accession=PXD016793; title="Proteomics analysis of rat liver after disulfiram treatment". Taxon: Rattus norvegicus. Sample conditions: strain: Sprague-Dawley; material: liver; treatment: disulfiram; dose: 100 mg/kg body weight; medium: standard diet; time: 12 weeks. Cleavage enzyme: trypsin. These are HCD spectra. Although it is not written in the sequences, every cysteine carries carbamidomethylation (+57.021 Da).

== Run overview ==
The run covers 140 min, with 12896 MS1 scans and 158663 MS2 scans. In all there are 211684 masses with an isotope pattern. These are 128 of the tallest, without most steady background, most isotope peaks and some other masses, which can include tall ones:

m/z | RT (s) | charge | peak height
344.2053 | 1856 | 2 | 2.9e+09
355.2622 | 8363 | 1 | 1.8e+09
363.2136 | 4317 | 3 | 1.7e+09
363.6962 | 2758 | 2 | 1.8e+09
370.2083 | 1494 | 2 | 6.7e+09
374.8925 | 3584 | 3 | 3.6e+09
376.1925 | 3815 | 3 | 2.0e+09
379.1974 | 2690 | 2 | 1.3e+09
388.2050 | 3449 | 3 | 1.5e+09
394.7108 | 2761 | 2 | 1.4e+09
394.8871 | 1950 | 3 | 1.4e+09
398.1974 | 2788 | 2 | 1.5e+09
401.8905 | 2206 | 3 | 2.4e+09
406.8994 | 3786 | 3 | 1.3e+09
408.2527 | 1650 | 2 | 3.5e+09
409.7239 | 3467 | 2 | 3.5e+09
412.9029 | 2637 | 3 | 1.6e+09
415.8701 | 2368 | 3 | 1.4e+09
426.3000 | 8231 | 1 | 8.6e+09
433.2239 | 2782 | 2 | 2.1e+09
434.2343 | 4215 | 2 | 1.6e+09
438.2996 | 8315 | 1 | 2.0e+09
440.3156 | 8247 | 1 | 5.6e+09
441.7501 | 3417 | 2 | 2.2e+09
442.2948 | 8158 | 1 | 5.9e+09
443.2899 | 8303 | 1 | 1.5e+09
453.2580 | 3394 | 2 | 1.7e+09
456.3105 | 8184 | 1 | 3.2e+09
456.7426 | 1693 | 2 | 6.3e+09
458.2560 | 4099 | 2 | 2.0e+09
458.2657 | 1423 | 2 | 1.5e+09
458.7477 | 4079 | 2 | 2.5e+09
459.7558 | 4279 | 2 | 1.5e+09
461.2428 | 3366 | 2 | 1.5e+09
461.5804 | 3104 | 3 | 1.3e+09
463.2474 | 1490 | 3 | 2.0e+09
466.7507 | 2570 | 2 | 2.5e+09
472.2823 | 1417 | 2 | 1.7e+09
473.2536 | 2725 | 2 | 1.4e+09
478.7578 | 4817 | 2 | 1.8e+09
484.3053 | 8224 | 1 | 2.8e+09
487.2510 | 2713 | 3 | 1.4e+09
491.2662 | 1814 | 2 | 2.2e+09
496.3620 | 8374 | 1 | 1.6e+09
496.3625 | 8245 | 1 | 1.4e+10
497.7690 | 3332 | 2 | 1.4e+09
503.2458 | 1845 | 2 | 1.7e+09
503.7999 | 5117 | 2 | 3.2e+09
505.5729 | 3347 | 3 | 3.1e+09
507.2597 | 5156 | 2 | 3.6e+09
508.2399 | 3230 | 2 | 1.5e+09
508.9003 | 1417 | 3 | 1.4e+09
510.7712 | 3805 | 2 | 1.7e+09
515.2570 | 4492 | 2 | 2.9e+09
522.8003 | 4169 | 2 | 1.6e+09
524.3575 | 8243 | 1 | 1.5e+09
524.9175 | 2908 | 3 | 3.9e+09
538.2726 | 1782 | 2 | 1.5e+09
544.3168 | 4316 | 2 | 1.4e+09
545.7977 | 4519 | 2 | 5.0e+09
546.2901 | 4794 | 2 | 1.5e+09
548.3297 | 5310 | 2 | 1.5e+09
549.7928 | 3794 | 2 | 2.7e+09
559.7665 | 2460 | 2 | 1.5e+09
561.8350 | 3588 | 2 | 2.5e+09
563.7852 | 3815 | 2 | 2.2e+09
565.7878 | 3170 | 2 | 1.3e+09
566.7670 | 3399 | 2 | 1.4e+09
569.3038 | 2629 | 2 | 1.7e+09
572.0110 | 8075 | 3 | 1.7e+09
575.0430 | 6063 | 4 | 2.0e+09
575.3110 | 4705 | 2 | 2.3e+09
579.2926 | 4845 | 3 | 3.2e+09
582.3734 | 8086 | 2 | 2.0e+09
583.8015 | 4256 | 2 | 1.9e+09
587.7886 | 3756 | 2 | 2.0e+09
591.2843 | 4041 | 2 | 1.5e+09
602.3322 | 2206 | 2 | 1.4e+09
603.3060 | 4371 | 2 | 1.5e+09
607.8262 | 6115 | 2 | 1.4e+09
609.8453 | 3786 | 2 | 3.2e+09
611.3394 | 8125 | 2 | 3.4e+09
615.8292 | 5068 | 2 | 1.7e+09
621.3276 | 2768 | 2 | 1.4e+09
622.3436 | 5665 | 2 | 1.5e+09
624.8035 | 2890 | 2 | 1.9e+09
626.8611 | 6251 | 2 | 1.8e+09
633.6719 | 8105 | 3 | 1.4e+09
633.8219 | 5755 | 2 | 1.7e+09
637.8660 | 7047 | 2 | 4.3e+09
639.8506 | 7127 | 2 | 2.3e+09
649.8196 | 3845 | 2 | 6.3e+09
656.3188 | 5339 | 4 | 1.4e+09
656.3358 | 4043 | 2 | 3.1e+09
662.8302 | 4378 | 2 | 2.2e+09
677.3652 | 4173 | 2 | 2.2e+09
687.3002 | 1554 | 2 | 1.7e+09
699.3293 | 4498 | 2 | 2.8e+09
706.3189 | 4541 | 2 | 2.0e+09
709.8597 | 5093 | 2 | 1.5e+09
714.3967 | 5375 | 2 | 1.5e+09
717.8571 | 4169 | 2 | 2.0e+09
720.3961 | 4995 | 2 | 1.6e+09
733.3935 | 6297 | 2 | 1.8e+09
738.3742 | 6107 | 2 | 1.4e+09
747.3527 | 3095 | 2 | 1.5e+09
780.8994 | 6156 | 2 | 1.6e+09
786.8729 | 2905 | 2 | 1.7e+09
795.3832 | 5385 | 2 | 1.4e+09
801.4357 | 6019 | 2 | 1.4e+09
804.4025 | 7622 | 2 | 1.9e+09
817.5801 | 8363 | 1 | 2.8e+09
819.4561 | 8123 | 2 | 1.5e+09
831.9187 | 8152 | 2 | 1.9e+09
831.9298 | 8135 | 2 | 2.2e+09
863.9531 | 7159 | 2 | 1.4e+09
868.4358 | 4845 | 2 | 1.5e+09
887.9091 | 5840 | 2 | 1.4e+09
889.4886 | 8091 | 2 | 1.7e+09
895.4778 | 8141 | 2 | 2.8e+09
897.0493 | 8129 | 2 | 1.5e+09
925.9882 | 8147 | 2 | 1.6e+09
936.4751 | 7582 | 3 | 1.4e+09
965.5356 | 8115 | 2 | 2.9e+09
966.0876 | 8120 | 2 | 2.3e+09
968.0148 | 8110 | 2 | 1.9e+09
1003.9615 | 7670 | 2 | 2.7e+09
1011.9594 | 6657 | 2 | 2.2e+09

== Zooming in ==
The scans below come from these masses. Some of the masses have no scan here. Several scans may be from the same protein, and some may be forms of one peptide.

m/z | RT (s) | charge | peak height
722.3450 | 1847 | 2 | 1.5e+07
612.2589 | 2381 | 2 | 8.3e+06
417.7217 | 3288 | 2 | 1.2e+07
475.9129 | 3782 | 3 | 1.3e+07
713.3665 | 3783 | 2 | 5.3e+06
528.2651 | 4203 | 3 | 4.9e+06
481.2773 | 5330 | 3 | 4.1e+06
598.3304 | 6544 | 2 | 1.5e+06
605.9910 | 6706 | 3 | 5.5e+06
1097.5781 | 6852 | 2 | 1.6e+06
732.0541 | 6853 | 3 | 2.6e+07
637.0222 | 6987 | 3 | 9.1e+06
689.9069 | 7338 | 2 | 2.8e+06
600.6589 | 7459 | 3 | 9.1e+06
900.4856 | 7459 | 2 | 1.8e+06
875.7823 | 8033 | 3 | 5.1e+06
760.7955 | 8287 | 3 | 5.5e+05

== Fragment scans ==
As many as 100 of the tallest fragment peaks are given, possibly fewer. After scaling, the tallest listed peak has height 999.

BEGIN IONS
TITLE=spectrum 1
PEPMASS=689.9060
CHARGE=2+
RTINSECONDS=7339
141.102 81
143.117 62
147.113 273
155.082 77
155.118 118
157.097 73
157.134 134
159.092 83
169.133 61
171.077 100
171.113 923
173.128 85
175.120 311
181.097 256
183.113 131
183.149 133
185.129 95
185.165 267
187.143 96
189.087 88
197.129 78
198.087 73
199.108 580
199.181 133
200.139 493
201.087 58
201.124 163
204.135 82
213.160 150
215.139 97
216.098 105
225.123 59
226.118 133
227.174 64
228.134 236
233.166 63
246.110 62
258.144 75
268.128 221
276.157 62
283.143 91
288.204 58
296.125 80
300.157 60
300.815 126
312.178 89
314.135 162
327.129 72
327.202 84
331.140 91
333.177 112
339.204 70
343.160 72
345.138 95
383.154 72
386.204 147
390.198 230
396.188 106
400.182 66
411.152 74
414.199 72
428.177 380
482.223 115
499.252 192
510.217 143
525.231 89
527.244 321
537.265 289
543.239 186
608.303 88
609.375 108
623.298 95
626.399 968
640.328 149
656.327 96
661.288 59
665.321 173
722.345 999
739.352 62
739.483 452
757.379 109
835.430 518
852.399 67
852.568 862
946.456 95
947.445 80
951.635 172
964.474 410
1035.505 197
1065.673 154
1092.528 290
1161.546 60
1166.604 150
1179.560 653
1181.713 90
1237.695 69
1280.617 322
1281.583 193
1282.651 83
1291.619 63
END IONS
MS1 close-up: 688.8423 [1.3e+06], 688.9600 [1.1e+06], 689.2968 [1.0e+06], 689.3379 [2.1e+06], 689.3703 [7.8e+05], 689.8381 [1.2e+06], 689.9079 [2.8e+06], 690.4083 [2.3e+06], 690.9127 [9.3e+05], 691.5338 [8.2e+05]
Matches:
- PTDNVLIPQLIR 0.99
Labelled peaks: {"175.120": "y1", "288.204": "y2", "626.399": "y5", "739.483": "y6", "852.568": "y7", "951.635": "y8", "1065.673": "y9", "199.108": "b2", "314.135": "b3", "428.177": "b4", "527.244": "b5", "640.328": "b6", "609.375": "y5-NH3", "181.097": "b2-H2O", "296.125": "b3-H2O", "411.152": "b4-NH3", "510.217": "b5-NH3", "623.298": "b6-NH3", "171.113": "a2", "400.182": "a4", "499.252": "a5", "327.202": "int NVL", "339.204": "int IPQ"}

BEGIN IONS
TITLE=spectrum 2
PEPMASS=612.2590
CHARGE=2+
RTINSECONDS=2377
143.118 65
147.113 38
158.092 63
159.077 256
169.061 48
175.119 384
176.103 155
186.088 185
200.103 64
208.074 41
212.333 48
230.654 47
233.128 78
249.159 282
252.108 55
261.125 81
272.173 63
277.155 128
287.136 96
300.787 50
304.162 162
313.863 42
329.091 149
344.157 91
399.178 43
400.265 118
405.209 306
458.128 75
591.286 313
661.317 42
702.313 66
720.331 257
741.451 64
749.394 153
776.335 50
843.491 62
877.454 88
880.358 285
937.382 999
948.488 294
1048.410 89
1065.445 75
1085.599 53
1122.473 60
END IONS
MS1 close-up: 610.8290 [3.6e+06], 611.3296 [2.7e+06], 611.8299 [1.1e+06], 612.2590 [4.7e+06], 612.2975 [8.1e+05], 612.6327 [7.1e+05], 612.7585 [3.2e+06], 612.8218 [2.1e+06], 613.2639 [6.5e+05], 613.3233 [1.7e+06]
Matches:
- TGQGCEWTER 0.99
Labelled peaks: {"175.119": "y1", "304.162": "y2", "405.209": "y3", "591.286": "y4", "720.331": "y5", "880.358": "y6", "937.382": "y7", "1065.445": "y8", "1122.473": "y9", "159.077": "b2", "287.136": "b3", "344.157": "b4", "158.092": "y1-NH3", "702.313": "y5-H2O", "1048.410": "y8-NH3", "186.088": "int GQ"}
Apparently also in the isolation window: YIAQAYDKPR, charge 2, m/z 612.82; its peaks: y2 272.173, b2 277.155, y3 400.265, y6 749.394, y7 877.454, y8 948.488

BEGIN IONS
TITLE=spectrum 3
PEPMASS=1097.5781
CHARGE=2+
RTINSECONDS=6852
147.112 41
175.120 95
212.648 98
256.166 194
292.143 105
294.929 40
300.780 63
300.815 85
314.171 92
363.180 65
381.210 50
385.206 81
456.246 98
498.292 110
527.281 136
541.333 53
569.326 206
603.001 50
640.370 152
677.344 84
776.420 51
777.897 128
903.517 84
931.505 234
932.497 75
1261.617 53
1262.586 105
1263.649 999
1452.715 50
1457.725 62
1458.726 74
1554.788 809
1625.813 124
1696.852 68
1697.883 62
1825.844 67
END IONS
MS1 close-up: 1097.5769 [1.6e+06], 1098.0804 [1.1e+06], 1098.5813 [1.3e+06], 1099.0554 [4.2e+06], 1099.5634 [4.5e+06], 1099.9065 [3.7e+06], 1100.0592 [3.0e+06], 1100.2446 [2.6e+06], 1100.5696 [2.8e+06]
Matches:
- AALLEAAPGHPSGFVVLASCAR 0.90
Labelled peaks: {"175.120": "y1", "677.344": "y6", "776.420": "y7", "1263.649": "y12", "1457.725": "y14", "1554.788": "y15", "777.897": "y15++", "1625.813": "y16", "1696.852": "y17", "256.166": "b3", "498.292": "b5", "569.326": "b6", "640.370": "b7", "931.505": "b10", "541.333": "a6", "292.143": "int PGH", "314.171": "int LEA", "363.180": "int APGH", "385.206": "int LEAA", "1458.726": "y14 isotope"}

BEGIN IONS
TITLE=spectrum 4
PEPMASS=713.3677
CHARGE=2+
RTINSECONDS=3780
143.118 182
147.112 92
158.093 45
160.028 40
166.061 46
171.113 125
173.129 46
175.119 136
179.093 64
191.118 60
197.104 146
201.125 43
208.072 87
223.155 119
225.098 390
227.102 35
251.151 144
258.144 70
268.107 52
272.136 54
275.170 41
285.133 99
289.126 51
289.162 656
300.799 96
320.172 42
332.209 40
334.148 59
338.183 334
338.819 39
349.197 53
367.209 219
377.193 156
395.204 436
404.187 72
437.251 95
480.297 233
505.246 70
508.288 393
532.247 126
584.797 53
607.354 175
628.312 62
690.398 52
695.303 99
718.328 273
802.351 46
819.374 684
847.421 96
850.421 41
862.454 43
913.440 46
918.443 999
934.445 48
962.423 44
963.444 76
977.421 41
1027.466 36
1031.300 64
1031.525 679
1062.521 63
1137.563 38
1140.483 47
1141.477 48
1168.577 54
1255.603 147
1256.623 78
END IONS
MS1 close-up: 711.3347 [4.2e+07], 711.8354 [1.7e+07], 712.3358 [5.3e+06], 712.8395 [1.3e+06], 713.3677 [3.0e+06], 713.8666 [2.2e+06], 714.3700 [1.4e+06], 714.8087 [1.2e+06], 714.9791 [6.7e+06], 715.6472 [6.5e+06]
Matches:
- AVSHLVTWQDNR 0.99
Labelled peaks: {"175.119": "y1", "289.162": "y2", "404.187": "y3", "532.247": "y4", "718.328": "y5", "819.374": "y6", "918.443": "y7", "1031.525": "y8", "1168.577": "y9", "584.797": "y9++", "628.312": "y10++", "171.113": "b2", "258.144": "b3", "395.204": "b4", "508.288": "b5", "607.354": "b6", "1137.563": "b10", "158.093": "y1-NH3", "272.136": "y2-NH3", "802.351": "y6-NH3", "377.193": "b4-H2O", "690.398": "b7-H2O", "143.118": "a2", "367.209": "a4", "173.129": "int VT-CO", "197.104": "int SH-CO", "201.125": "int VT", "223.155": "int HL-CO", "225.098": "int SH", "251.151": "int HL", "320.172": "int SHL-H2O", "338.183": "int SHL", "437.251": "int VSHL"}

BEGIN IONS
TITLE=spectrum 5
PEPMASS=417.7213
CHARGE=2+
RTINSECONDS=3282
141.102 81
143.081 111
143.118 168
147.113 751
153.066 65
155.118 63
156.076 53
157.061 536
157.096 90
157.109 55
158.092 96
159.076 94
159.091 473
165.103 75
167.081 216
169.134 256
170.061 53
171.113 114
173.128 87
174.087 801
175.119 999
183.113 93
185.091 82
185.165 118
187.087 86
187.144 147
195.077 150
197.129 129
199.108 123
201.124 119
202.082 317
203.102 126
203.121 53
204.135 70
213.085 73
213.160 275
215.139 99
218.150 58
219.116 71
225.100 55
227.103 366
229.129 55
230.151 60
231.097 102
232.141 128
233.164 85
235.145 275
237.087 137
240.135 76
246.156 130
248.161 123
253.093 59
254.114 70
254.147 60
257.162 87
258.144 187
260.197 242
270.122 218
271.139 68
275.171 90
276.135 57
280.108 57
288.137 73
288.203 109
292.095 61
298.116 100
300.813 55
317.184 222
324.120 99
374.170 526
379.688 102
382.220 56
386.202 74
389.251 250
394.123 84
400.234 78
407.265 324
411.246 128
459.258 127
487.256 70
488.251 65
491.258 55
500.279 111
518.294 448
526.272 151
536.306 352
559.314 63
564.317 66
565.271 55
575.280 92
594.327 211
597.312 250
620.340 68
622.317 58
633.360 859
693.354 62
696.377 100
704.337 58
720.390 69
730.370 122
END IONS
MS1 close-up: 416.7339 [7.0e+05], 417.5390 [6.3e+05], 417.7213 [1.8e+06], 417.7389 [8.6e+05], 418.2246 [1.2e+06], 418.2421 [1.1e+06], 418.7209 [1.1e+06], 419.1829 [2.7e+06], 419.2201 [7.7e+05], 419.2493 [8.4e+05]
Matches:
- NSPEFLK 0.99
Labelled peaks: {"147.113": "y1", "260.197": "y2", "407.265": "y3", "536.306": "y4", "633.360": "y5", "317.184": "y5++", "720.390": "y6", "202.082": "b2", "389.251": "y3-H2O", "518.294": "y4-H2O", "174.087": "a2", "271.139": "a3", "374.170": "int PEF", "487.256": "int PEFL"}

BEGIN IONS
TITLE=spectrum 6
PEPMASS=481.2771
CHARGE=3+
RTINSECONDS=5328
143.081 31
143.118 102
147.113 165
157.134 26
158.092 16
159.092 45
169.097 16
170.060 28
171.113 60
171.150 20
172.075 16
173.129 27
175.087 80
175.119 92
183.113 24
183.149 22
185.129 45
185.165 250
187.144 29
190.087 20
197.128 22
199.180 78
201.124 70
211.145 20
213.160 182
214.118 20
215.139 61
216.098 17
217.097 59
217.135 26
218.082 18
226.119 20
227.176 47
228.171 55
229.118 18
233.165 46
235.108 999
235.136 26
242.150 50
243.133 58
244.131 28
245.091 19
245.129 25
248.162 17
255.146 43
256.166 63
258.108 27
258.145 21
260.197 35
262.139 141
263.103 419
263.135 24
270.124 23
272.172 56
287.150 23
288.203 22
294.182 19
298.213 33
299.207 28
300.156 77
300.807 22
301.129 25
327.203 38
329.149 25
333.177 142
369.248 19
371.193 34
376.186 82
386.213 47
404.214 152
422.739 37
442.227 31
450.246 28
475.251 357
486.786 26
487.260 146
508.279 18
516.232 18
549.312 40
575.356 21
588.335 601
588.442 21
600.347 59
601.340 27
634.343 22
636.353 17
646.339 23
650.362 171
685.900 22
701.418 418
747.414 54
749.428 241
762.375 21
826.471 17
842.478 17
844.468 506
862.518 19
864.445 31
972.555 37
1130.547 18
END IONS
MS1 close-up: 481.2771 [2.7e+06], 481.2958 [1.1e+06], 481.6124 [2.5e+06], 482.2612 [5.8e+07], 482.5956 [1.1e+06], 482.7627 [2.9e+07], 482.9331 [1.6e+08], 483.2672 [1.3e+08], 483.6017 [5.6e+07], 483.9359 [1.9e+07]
Matches:
- AGLEVKPFITNPR 0.99
Labelled peaks: {"175.119": "y1", "272.172": "y2", "386.213": "y3", "487.260": "y4", "600.347": "y5", "747.414": "y6", "844.468": "y7", "422.739": "y7++", "972.555": "y8", "486.786": "y8++", "685.900": "y12++", "242.150": "b3", "371.193": "b4", "842.478": "b8", "158.092": "y1-NH3", "255.146": "y2-NH3"}

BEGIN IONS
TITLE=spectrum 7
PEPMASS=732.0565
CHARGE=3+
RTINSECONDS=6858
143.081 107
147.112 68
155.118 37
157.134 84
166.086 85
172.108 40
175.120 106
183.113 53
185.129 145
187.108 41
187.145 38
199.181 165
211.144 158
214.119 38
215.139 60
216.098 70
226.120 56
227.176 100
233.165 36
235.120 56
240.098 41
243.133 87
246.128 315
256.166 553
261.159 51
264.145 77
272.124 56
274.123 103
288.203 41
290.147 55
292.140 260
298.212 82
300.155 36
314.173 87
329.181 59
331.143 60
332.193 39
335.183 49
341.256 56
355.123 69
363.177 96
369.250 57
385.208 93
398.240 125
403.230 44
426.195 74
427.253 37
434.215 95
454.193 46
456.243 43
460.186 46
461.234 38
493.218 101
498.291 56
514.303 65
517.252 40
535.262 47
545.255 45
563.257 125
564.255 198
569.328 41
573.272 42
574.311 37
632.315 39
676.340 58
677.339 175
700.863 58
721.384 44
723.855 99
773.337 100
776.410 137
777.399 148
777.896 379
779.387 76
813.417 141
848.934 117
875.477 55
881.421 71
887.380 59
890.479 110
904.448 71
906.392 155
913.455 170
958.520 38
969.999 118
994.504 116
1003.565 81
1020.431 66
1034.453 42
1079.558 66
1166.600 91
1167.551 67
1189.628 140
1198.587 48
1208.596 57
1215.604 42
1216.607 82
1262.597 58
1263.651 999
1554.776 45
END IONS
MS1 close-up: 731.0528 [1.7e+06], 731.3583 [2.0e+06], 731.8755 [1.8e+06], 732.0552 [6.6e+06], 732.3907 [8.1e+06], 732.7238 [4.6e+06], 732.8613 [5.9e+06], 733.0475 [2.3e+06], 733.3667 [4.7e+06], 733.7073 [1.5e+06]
Same neutral mass as scan 3, at another charge and at about the same time. Shared peaks include scan 3's b5, b6, y1, y6, y7, y12, y15 and y15++.
Matches:
- AALLEAAPGHPSGFVVLASCAR 0.99
Labelled peaks: {"175.120": "y1", "493.218": "y4", "564.255": "y5", "677.339": "y6", "776.410": "y7", "875.477": "y8", "1079.558": "y10", "1166.600": "y11", "1263.651": "y12", "700.863": "y13++", "1554.776": "y15", "777.896": "y15++", "813.417": "y16++", "848.934": "y17++", "913.455": "y18++", "969.999": "y19++", "143.081": "b2", "256.166": "b3", "369.250": "b4", "498.291": "b5", "569.328": "b6", "274.123": "y5-NH3++", "904.448": "y18-H2O++", "341.256": "a4", "157.134": "int AL-CO", "185.129": "int AL", "199.181": "int LL-CO", "215.139": "int LE-CO", "226.120": "int APG", "227.176": "int LL", "235.120": "int HP", "243.133": "int LE", "272.124": "int EAA", "292.140": "int PGH", "298.212": "int ALL", "314.173": "int LEA", "363.177": "int APGH", "385.208": "int LEAA", "427.253": "int ALLE"}

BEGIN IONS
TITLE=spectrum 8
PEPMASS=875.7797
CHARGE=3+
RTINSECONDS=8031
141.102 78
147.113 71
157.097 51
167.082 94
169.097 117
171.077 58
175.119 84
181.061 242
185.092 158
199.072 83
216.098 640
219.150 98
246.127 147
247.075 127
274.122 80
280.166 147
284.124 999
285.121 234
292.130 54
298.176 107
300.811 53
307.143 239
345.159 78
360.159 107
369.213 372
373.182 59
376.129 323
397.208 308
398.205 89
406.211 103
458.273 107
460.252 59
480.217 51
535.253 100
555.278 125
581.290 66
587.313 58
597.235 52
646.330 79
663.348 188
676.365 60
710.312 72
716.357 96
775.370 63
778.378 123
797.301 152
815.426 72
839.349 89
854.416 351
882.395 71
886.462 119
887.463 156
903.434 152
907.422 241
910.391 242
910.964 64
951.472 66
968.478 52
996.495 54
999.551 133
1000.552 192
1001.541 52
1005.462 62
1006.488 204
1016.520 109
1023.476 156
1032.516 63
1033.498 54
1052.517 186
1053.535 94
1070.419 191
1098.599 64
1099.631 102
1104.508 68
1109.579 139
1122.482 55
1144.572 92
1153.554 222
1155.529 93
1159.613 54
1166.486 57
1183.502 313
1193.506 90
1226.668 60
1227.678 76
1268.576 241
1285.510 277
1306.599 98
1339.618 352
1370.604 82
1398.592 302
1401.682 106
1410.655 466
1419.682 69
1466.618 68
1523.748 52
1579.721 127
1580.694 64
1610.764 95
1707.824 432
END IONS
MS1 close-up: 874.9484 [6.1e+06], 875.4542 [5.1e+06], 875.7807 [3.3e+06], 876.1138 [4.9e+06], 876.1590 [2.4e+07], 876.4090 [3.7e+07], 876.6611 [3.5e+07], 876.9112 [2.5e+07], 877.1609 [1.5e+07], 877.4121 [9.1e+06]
Matches:
- GIVQNLHSM[Oxidation]LPFQQLQEWGVER 0.90
Labelled peaks: {"175.119": "y1", "460.252": "y4", "646.330": "y5", "775.370": "y6", "903.434": "y7", "1016.520": "y8", "1144.572": "y9", "815.426": "y13++", "996.495": "b9", "1109.579": "b10", "1401.682": "y11-H2O"}

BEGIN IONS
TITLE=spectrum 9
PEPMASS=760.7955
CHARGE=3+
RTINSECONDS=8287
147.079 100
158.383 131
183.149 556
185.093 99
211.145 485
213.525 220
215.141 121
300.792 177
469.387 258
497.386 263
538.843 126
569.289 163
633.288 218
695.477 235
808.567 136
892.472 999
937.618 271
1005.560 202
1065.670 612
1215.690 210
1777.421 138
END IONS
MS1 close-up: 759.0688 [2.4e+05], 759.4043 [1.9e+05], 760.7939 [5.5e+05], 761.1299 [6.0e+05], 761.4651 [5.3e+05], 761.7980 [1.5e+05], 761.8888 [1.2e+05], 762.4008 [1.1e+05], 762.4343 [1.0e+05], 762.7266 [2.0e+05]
Matches:
- KIVLLAGWALFLFLAYKVSK 0.60
- none of these 0.40
Labelled peaks: {"1215.690": "y10", "695.477": "b7", "1065.670": "b10"}

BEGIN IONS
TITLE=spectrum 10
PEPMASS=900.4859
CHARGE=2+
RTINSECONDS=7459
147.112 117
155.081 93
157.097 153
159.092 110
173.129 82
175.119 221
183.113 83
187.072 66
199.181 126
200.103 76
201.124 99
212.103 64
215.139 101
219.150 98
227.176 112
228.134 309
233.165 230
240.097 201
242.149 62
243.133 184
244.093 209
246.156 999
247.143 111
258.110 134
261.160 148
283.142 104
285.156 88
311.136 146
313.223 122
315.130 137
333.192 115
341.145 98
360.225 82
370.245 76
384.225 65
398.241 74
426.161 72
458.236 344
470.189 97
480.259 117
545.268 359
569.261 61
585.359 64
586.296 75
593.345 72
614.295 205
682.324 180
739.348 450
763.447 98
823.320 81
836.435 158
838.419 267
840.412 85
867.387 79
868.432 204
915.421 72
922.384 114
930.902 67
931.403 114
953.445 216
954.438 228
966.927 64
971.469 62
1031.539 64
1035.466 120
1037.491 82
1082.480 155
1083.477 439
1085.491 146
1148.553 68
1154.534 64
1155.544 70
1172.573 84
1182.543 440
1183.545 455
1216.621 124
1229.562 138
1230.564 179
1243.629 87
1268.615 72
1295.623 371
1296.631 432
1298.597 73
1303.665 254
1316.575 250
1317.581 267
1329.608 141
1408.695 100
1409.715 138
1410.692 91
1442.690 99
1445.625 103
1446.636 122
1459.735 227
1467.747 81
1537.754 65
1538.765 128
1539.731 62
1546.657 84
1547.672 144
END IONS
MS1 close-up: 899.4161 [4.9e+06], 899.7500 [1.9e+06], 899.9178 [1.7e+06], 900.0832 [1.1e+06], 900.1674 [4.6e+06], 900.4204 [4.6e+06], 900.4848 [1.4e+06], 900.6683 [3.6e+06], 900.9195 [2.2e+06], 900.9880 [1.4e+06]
Matches:
- VGAIGVSGQMHGILFWK 0.90
Labelled peaks: {"147.112": "y1", "333.192": "y2", "480.259": "y3", "593.345": "y4", "763.447": "y6", "1031.539": "y8", "1216.621": "y10", "1303.665": "y11", "1459.735": "y13", "157.097": "b2", "228.134": "b3", "398.241": "b5", "370.245": "a5", "159.092": "immonium W"}
Apparently also in the isolation window: FLSEHPGGEEVLLEQAGADATESFEDVGHSPDAR, charge 4, m/z 899.92; its peaks: y1 175.119, y2 246.156, b2 261.160, y4 458.236, y5 545.268, b5 614.295, y6 682.324, y7 739.348, y8 838.419, y9 953.445, y10 1082.480, b10 1083.477, b11 1182.543, b12 1295.623, y12 1316.575, y13 1445.625, b14 1537.754

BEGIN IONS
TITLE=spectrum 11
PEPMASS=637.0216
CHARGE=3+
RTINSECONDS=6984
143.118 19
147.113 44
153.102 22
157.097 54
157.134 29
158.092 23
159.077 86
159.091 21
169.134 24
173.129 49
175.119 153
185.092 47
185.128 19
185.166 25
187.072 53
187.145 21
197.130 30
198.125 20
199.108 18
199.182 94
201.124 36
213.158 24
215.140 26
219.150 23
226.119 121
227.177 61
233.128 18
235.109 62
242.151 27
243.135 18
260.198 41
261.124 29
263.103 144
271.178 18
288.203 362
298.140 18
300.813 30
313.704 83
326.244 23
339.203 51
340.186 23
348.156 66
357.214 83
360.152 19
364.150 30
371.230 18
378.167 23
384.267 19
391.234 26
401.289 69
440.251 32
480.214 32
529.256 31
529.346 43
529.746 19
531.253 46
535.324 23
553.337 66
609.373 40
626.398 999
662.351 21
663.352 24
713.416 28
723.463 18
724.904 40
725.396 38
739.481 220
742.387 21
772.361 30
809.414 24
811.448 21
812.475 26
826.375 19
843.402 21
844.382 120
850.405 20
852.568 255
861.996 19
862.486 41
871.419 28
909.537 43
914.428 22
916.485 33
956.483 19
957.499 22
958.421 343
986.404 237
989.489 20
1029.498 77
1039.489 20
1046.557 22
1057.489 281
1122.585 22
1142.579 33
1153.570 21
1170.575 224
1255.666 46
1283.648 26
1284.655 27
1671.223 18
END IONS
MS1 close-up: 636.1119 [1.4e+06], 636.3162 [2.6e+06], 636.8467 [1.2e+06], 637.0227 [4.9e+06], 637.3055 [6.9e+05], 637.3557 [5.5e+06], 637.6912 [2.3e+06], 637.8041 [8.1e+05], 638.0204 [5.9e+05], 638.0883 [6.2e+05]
Compared with scan 1, the neutral mass is about 530.25 Da heavier. Shared peaks include scan 1's y1, y2, y5, y6 and y7. Shifted by that mass: that scan's b3 to 844.382 (b8 here), b4 to 958.421 (b9 here), b5 to 1057.489 (b10 here), b6 to 1170.575 (b11 here).
Matches:
- DATSRPTDNVLIPQLIR 0.99
Labelled peaks: {"175.119": "y1", "288.203": "y2", "401.289": "y3", "529.346": "y4", "626.398": "y5", "313.704": "y5++", "739.481": "y6", "852.568": "y7", "861.996": "y15++", "187.072": "b2", "531.253": "b5", "844.382": "b8", "958.421": "b9", "1057.489": "b10", "1170.575": "b11", "1283.648": "b12", "158.092": "y1-NH3", "271.178": "y2-NH3", "609.373": "y5-NH3", "826.375": "b8-H2O", "1039.489": "b10-H2O", "159.077": "a2", "1029.498": "a10", "1142.579": "a11", "1255.666": "a12", "185.166": "int VL-CO", "198.125": "int PQ-CO", "199.108": "int PT", "199.182": "int LI-CO", "213.158": "int VL", "226.119": "int PQ", "227.177": "int LI", "242.151": "int QL", "326.244": "int VLI", "339.203": "int IPQ", "1284.655": "b12 isotope"}

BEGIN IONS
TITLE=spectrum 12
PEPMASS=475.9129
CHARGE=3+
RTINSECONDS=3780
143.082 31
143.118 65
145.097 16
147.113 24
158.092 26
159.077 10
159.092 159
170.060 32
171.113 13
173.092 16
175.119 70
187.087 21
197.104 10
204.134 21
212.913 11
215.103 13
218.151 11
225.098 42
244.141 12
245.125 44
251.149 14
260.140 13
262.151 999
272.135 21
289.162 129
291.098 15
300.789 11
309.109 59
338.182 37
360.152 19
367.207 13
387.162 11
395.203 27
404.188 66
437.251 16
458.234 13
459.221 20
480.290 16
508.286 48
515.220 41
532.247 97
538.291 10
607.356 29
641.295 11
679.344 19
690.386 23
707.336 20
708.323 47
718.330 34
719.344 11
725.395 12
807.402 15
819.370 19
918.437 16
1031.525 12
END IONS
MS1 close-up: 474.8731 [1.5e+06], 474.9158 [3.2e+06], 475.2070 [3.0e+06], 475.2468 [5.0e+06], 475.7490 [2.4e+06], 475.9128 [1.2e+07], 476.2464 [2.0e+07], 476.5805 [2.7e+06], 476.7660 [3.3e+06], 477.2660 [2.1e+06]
Same neutral mass as scan 4, in a different charge state and at about the same time. Shared peaks include that scan's y1, y2, y3, y4, y5, y6, y7 and y8.
Matches:
- AVSHLVTWQDNR 0.99
Labelled peaks: {"175.119": "y1", "289.162": "y2", "404.188": "y3", "532.247": "y4", "718.330": "y5", "819.370": "y6", "918.437": "y7", "1031.525": "y8", "171.113": "b2", "395.203": "b4", "508.286": "b5", "607.356": "b6", "158.092": "y1-NH3", "272.135": "y2-NH3", "387.162": "y3-NH3", "515.220": "y4-NH3", "690.386": "b7-H2O", "143.118": "a2", "367.207": "a4", "480.290": "a5", "338.182": "int SHL", "437.251": "int VSHL", "159.092": "immonium W"}

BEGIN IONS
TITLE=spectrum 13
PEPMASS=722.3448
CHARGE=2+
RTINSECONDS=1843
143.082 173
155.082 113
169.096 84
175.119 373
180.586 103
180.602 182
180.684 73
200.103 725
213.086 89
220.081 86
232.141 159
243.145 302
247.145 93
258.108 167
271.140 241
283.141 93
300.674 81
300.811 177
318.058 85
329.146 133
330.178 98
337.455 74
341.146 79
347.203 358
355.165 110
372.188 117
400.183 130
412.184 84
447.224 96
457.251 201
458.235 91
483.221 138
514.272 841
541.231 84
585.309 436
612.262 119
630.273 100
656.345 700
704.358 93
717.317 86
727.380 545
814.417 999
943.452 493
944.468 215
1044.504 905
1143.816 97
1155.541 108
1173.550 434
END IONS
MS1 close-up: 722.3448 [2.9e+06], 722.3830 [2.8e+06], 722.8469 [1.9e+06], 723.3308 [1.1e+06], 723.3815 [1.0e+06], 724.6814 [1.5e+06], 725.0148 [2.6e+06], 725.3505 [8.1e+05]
Matches:
- AAGAETESAAAGPQGR 0.99
Labelled peaks: {"175.119": "y1", "232.141": "y2", "457.251": "y4", "514.272": "y5", "585.309": "y6", "656.345": "y7", "727.380": "y8", "814.417": "y9", "943.452": "y10", "1044.504": "y11", "1173.550": "y12", "143.082": "b2", "200.103": "b3", "271.140": "b4", "400.183": "b5", "630.273": "b7", "1155.541": "y12-H2O", "483.221": "b6-H2O", "612.262": "b7-H2O", "243.145": "a4", "372.188": "a5", "155.082": "int GP", "258.108": "int GAE", "283.141": "int GPQ", "329.146": "int AGAE"}

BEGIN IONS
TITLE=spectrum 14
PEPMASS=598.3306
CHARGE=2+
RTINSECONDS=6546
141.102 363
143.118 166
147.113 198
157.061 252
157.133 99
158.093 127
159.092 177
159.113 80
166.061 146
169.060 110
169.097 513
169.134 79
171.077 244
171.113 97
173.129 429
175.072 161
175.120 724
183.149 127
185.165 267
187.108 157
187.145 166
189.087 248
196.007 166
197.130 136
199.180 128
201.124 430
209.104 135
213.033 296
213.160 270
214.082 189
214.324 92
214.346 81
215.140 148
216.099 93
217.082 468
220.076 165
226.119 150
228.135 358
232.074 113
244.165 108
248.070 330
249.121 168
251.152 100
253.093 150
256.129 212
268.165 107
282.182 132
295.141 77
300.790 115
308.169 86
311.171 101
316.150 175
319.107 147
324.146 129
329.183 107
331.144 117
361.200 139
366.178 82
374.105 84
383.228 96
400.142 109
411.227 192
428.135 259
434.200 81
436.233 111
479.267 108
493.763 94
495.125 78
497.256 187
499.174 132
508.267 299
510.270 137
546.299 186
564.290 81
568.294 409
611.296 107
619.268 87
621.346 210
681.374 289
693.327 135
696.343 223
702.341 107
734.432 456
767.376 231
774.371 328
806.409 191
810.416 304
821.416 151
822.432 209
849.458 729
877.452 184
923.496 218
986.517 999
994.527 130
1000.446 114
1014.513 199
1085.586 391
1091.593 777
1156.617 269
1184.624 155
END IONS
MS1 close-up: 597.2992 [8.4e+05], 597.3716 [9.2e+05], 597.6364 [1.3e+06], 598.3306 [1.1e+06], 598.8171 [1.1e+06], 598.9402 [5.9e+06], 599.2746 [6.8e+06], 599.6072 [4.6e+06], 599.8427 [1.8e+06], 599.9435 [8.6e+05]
Matches: none found
Seems to contain ions of: TDVLTPAGTTIHGLHALEQGGFR, charge 4, m/z 598.57; its peaks: y1 175.120, b2 217.082, b3 316.150, y4 436.233, y5 564.290, y6 693.327, y8 877.452, y9 1014.513, y11 1184.624

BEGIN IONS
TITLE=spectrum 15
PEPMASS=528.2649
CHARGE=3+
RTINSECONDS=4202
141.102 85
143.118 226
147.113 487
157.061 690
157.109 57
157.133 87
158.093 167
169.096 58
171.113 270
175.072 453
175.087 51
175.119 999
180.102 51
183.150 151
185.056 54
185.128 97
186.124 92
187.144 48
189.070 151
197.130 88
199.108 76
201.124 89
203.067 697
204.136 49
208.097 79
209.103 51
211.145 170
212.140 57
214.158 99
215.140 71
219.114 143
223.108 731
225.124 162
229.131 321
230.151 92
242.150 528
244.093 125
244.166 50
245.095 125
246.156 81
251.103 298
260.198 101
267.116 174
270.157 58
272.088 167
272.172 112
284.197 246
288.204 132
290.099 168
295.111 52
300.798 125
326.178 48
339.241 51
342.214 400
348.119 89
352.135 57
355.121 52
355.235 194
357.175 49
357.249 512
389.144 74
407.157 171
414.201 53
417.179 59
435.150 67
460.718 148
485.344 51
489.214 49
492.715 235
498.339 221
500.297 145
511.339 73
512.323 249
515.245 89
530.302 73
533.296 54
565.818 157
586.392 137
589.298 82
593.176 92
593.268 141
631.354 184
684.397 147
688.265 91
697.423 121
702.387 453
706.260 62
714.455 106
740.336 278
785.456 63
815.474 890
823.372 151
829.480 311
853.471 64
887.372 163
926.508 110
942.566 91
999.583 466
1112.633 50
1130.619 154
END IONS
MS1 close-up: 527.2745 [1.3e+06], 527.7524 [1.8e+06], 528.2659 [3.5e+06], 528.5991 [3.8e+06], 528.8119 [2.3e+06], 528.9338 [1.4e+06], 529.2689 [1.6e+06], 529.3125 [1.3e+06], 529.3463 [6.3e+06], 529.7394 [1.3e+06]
Matches:
- SDSYMGLDQTKPLK 0.99
Labelled peaks: {"147.113": "y1", "260.198": "y2", "357.249": "y3", "485.344": "y4", "586.392": "y5", "714.455": "y6", "829.480": "y7", "942.566": "y8", "999.583": "y9", "500.297": "y9++", "1130.619": "y10", "565.818": "y10++", "203.067": "b2", "290.099": "b3", "339.241": "y3-H2O", "697.423": "y6-NH3", "185.056": "b2-H2O", "272.088": "b3-H2O", "435.150": "b4-H2O", "175.072": "a2", "352.135": "int YMG", "357.175": "int LDQ", "414.201": "int GLDQ", "417.179": "int MGLD"}

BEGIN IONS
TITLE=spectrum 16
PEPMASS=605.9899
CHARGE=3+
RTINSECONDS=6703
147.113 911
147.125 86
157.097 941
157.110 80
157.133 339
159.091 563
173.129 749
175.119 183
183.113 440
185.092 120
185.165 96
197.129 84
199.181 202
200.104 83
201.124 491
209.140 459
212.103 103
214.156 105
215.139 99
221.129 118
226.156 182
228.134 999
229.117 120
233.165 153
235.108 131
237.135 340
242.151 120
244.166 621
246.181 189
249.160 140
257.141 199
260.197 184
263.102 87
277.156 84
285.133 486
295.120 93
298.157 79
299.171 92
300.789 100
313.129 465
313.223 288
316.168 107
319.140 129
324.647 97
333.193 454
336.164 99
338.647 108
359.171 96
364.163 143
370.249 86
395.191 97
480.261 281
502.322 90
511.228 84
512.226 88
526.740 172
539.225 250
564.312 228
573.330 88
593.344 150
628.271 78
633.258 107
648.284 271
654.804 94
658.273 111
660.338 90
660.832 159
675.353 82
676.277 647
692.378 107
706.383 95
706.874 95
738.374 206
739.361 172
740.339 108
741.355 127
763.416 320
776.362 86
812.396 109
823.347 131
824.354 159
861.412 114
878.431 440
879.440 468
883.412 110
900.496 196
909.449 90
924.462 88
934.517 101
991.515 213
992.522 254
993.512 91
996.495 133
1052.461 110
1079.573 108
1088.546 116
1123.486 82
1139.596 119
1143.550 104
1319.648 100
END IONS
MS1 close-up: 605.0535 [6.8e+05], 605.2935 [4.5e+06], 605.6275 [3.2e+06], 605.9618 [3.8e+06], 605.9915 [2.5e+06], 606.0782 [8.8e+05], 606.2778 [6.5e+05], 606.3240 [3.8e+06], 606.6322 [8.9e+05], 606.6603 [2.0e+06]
Against scan 10, the neutral mass is about 15.99 Da heavier. Shared peaks include that scan's b2, b3, y1, y2, y3 and y4. Moved by the same mass: that scan's y11 to 1319.648.
Matches:
- VGAIGVSGQM[Oxidation]HGILFWK 0.99
Labelled peaks: {"147.113": "y1", "333.193": "y2", "480.261": "y3", "593.344": "y4", "1319.648": "y11", "660.338": "y11++", "738.374": "y13++", "157.097": "b2", "228.134": "b3", "316.168": "y2-NH3", "242.151": "int GAI", "299.171": "int GAIG", "159.091": "immonium W"}

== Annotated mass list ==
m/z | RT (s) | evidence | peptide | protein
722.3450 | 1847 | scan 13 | AAGAETESAAAGPQGR | Shpk
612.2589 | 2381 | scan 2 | TGQGCEWTER | Shpk
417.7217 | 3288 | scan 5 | NSPEFLK | Shpk
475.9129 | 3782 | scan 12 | AVSHLVTWQDNR | Shpk
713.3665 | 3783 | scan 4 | AVSHLVTWQDNR | Shpk
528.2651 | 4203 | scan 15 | SDSYMGLDQTKPLK | Sec63
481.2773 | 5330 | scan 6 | AGLEVKPFITNPR | Aspa
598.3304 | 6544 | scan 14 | no label | -
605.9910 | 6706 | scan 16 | VGAIGVSGQM[Oxidation]HGILFWK | Shpk
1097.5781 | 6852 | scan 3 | AALLEAAPGHPSGFVVLASCAR | Shpk
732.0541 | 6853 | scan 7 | AALLEAAPGHPSGFVVLASCAR | Shpk
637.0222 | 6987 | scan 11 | DATSRPTDNVLIPQLIR | Sec63
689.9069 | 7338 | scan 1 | PTDNVLIPQLIR | Sec63
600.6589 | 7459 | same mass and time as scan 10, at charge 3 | VGAIGVSGQMHGILFWK | Shpk
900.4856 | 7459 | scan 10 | VGAIGVSGQMHGILFWK | Shpk
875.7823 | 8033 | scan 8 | GIVQNLHSM[Oxidation]LPFQQLQEWGVER | Shpk
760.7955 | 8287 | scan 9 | KIVLLAGWALFLFLAYKVSK (uncertain) | Sec63, if the peptide is right

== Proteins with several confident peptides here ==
- Scans 1, 11 and 15: 3 peptides of SEC63 homolog, protein translocation regulator (Sec63, A0A8I5ZYJ9). These scans cover residues 263-279 and 700-713 of its 760 residues. Scan 9 may belong here too.
- Scans 2, 3, 4, 5, 7, 8, 10, 12, 13 and 16: 7 peptides of Sedoheptulokinase (Shpk, A6HGI8). These scans cover residues 19-56, 82-108, 118-129, 162-168 and 403-424 of its 472 residues.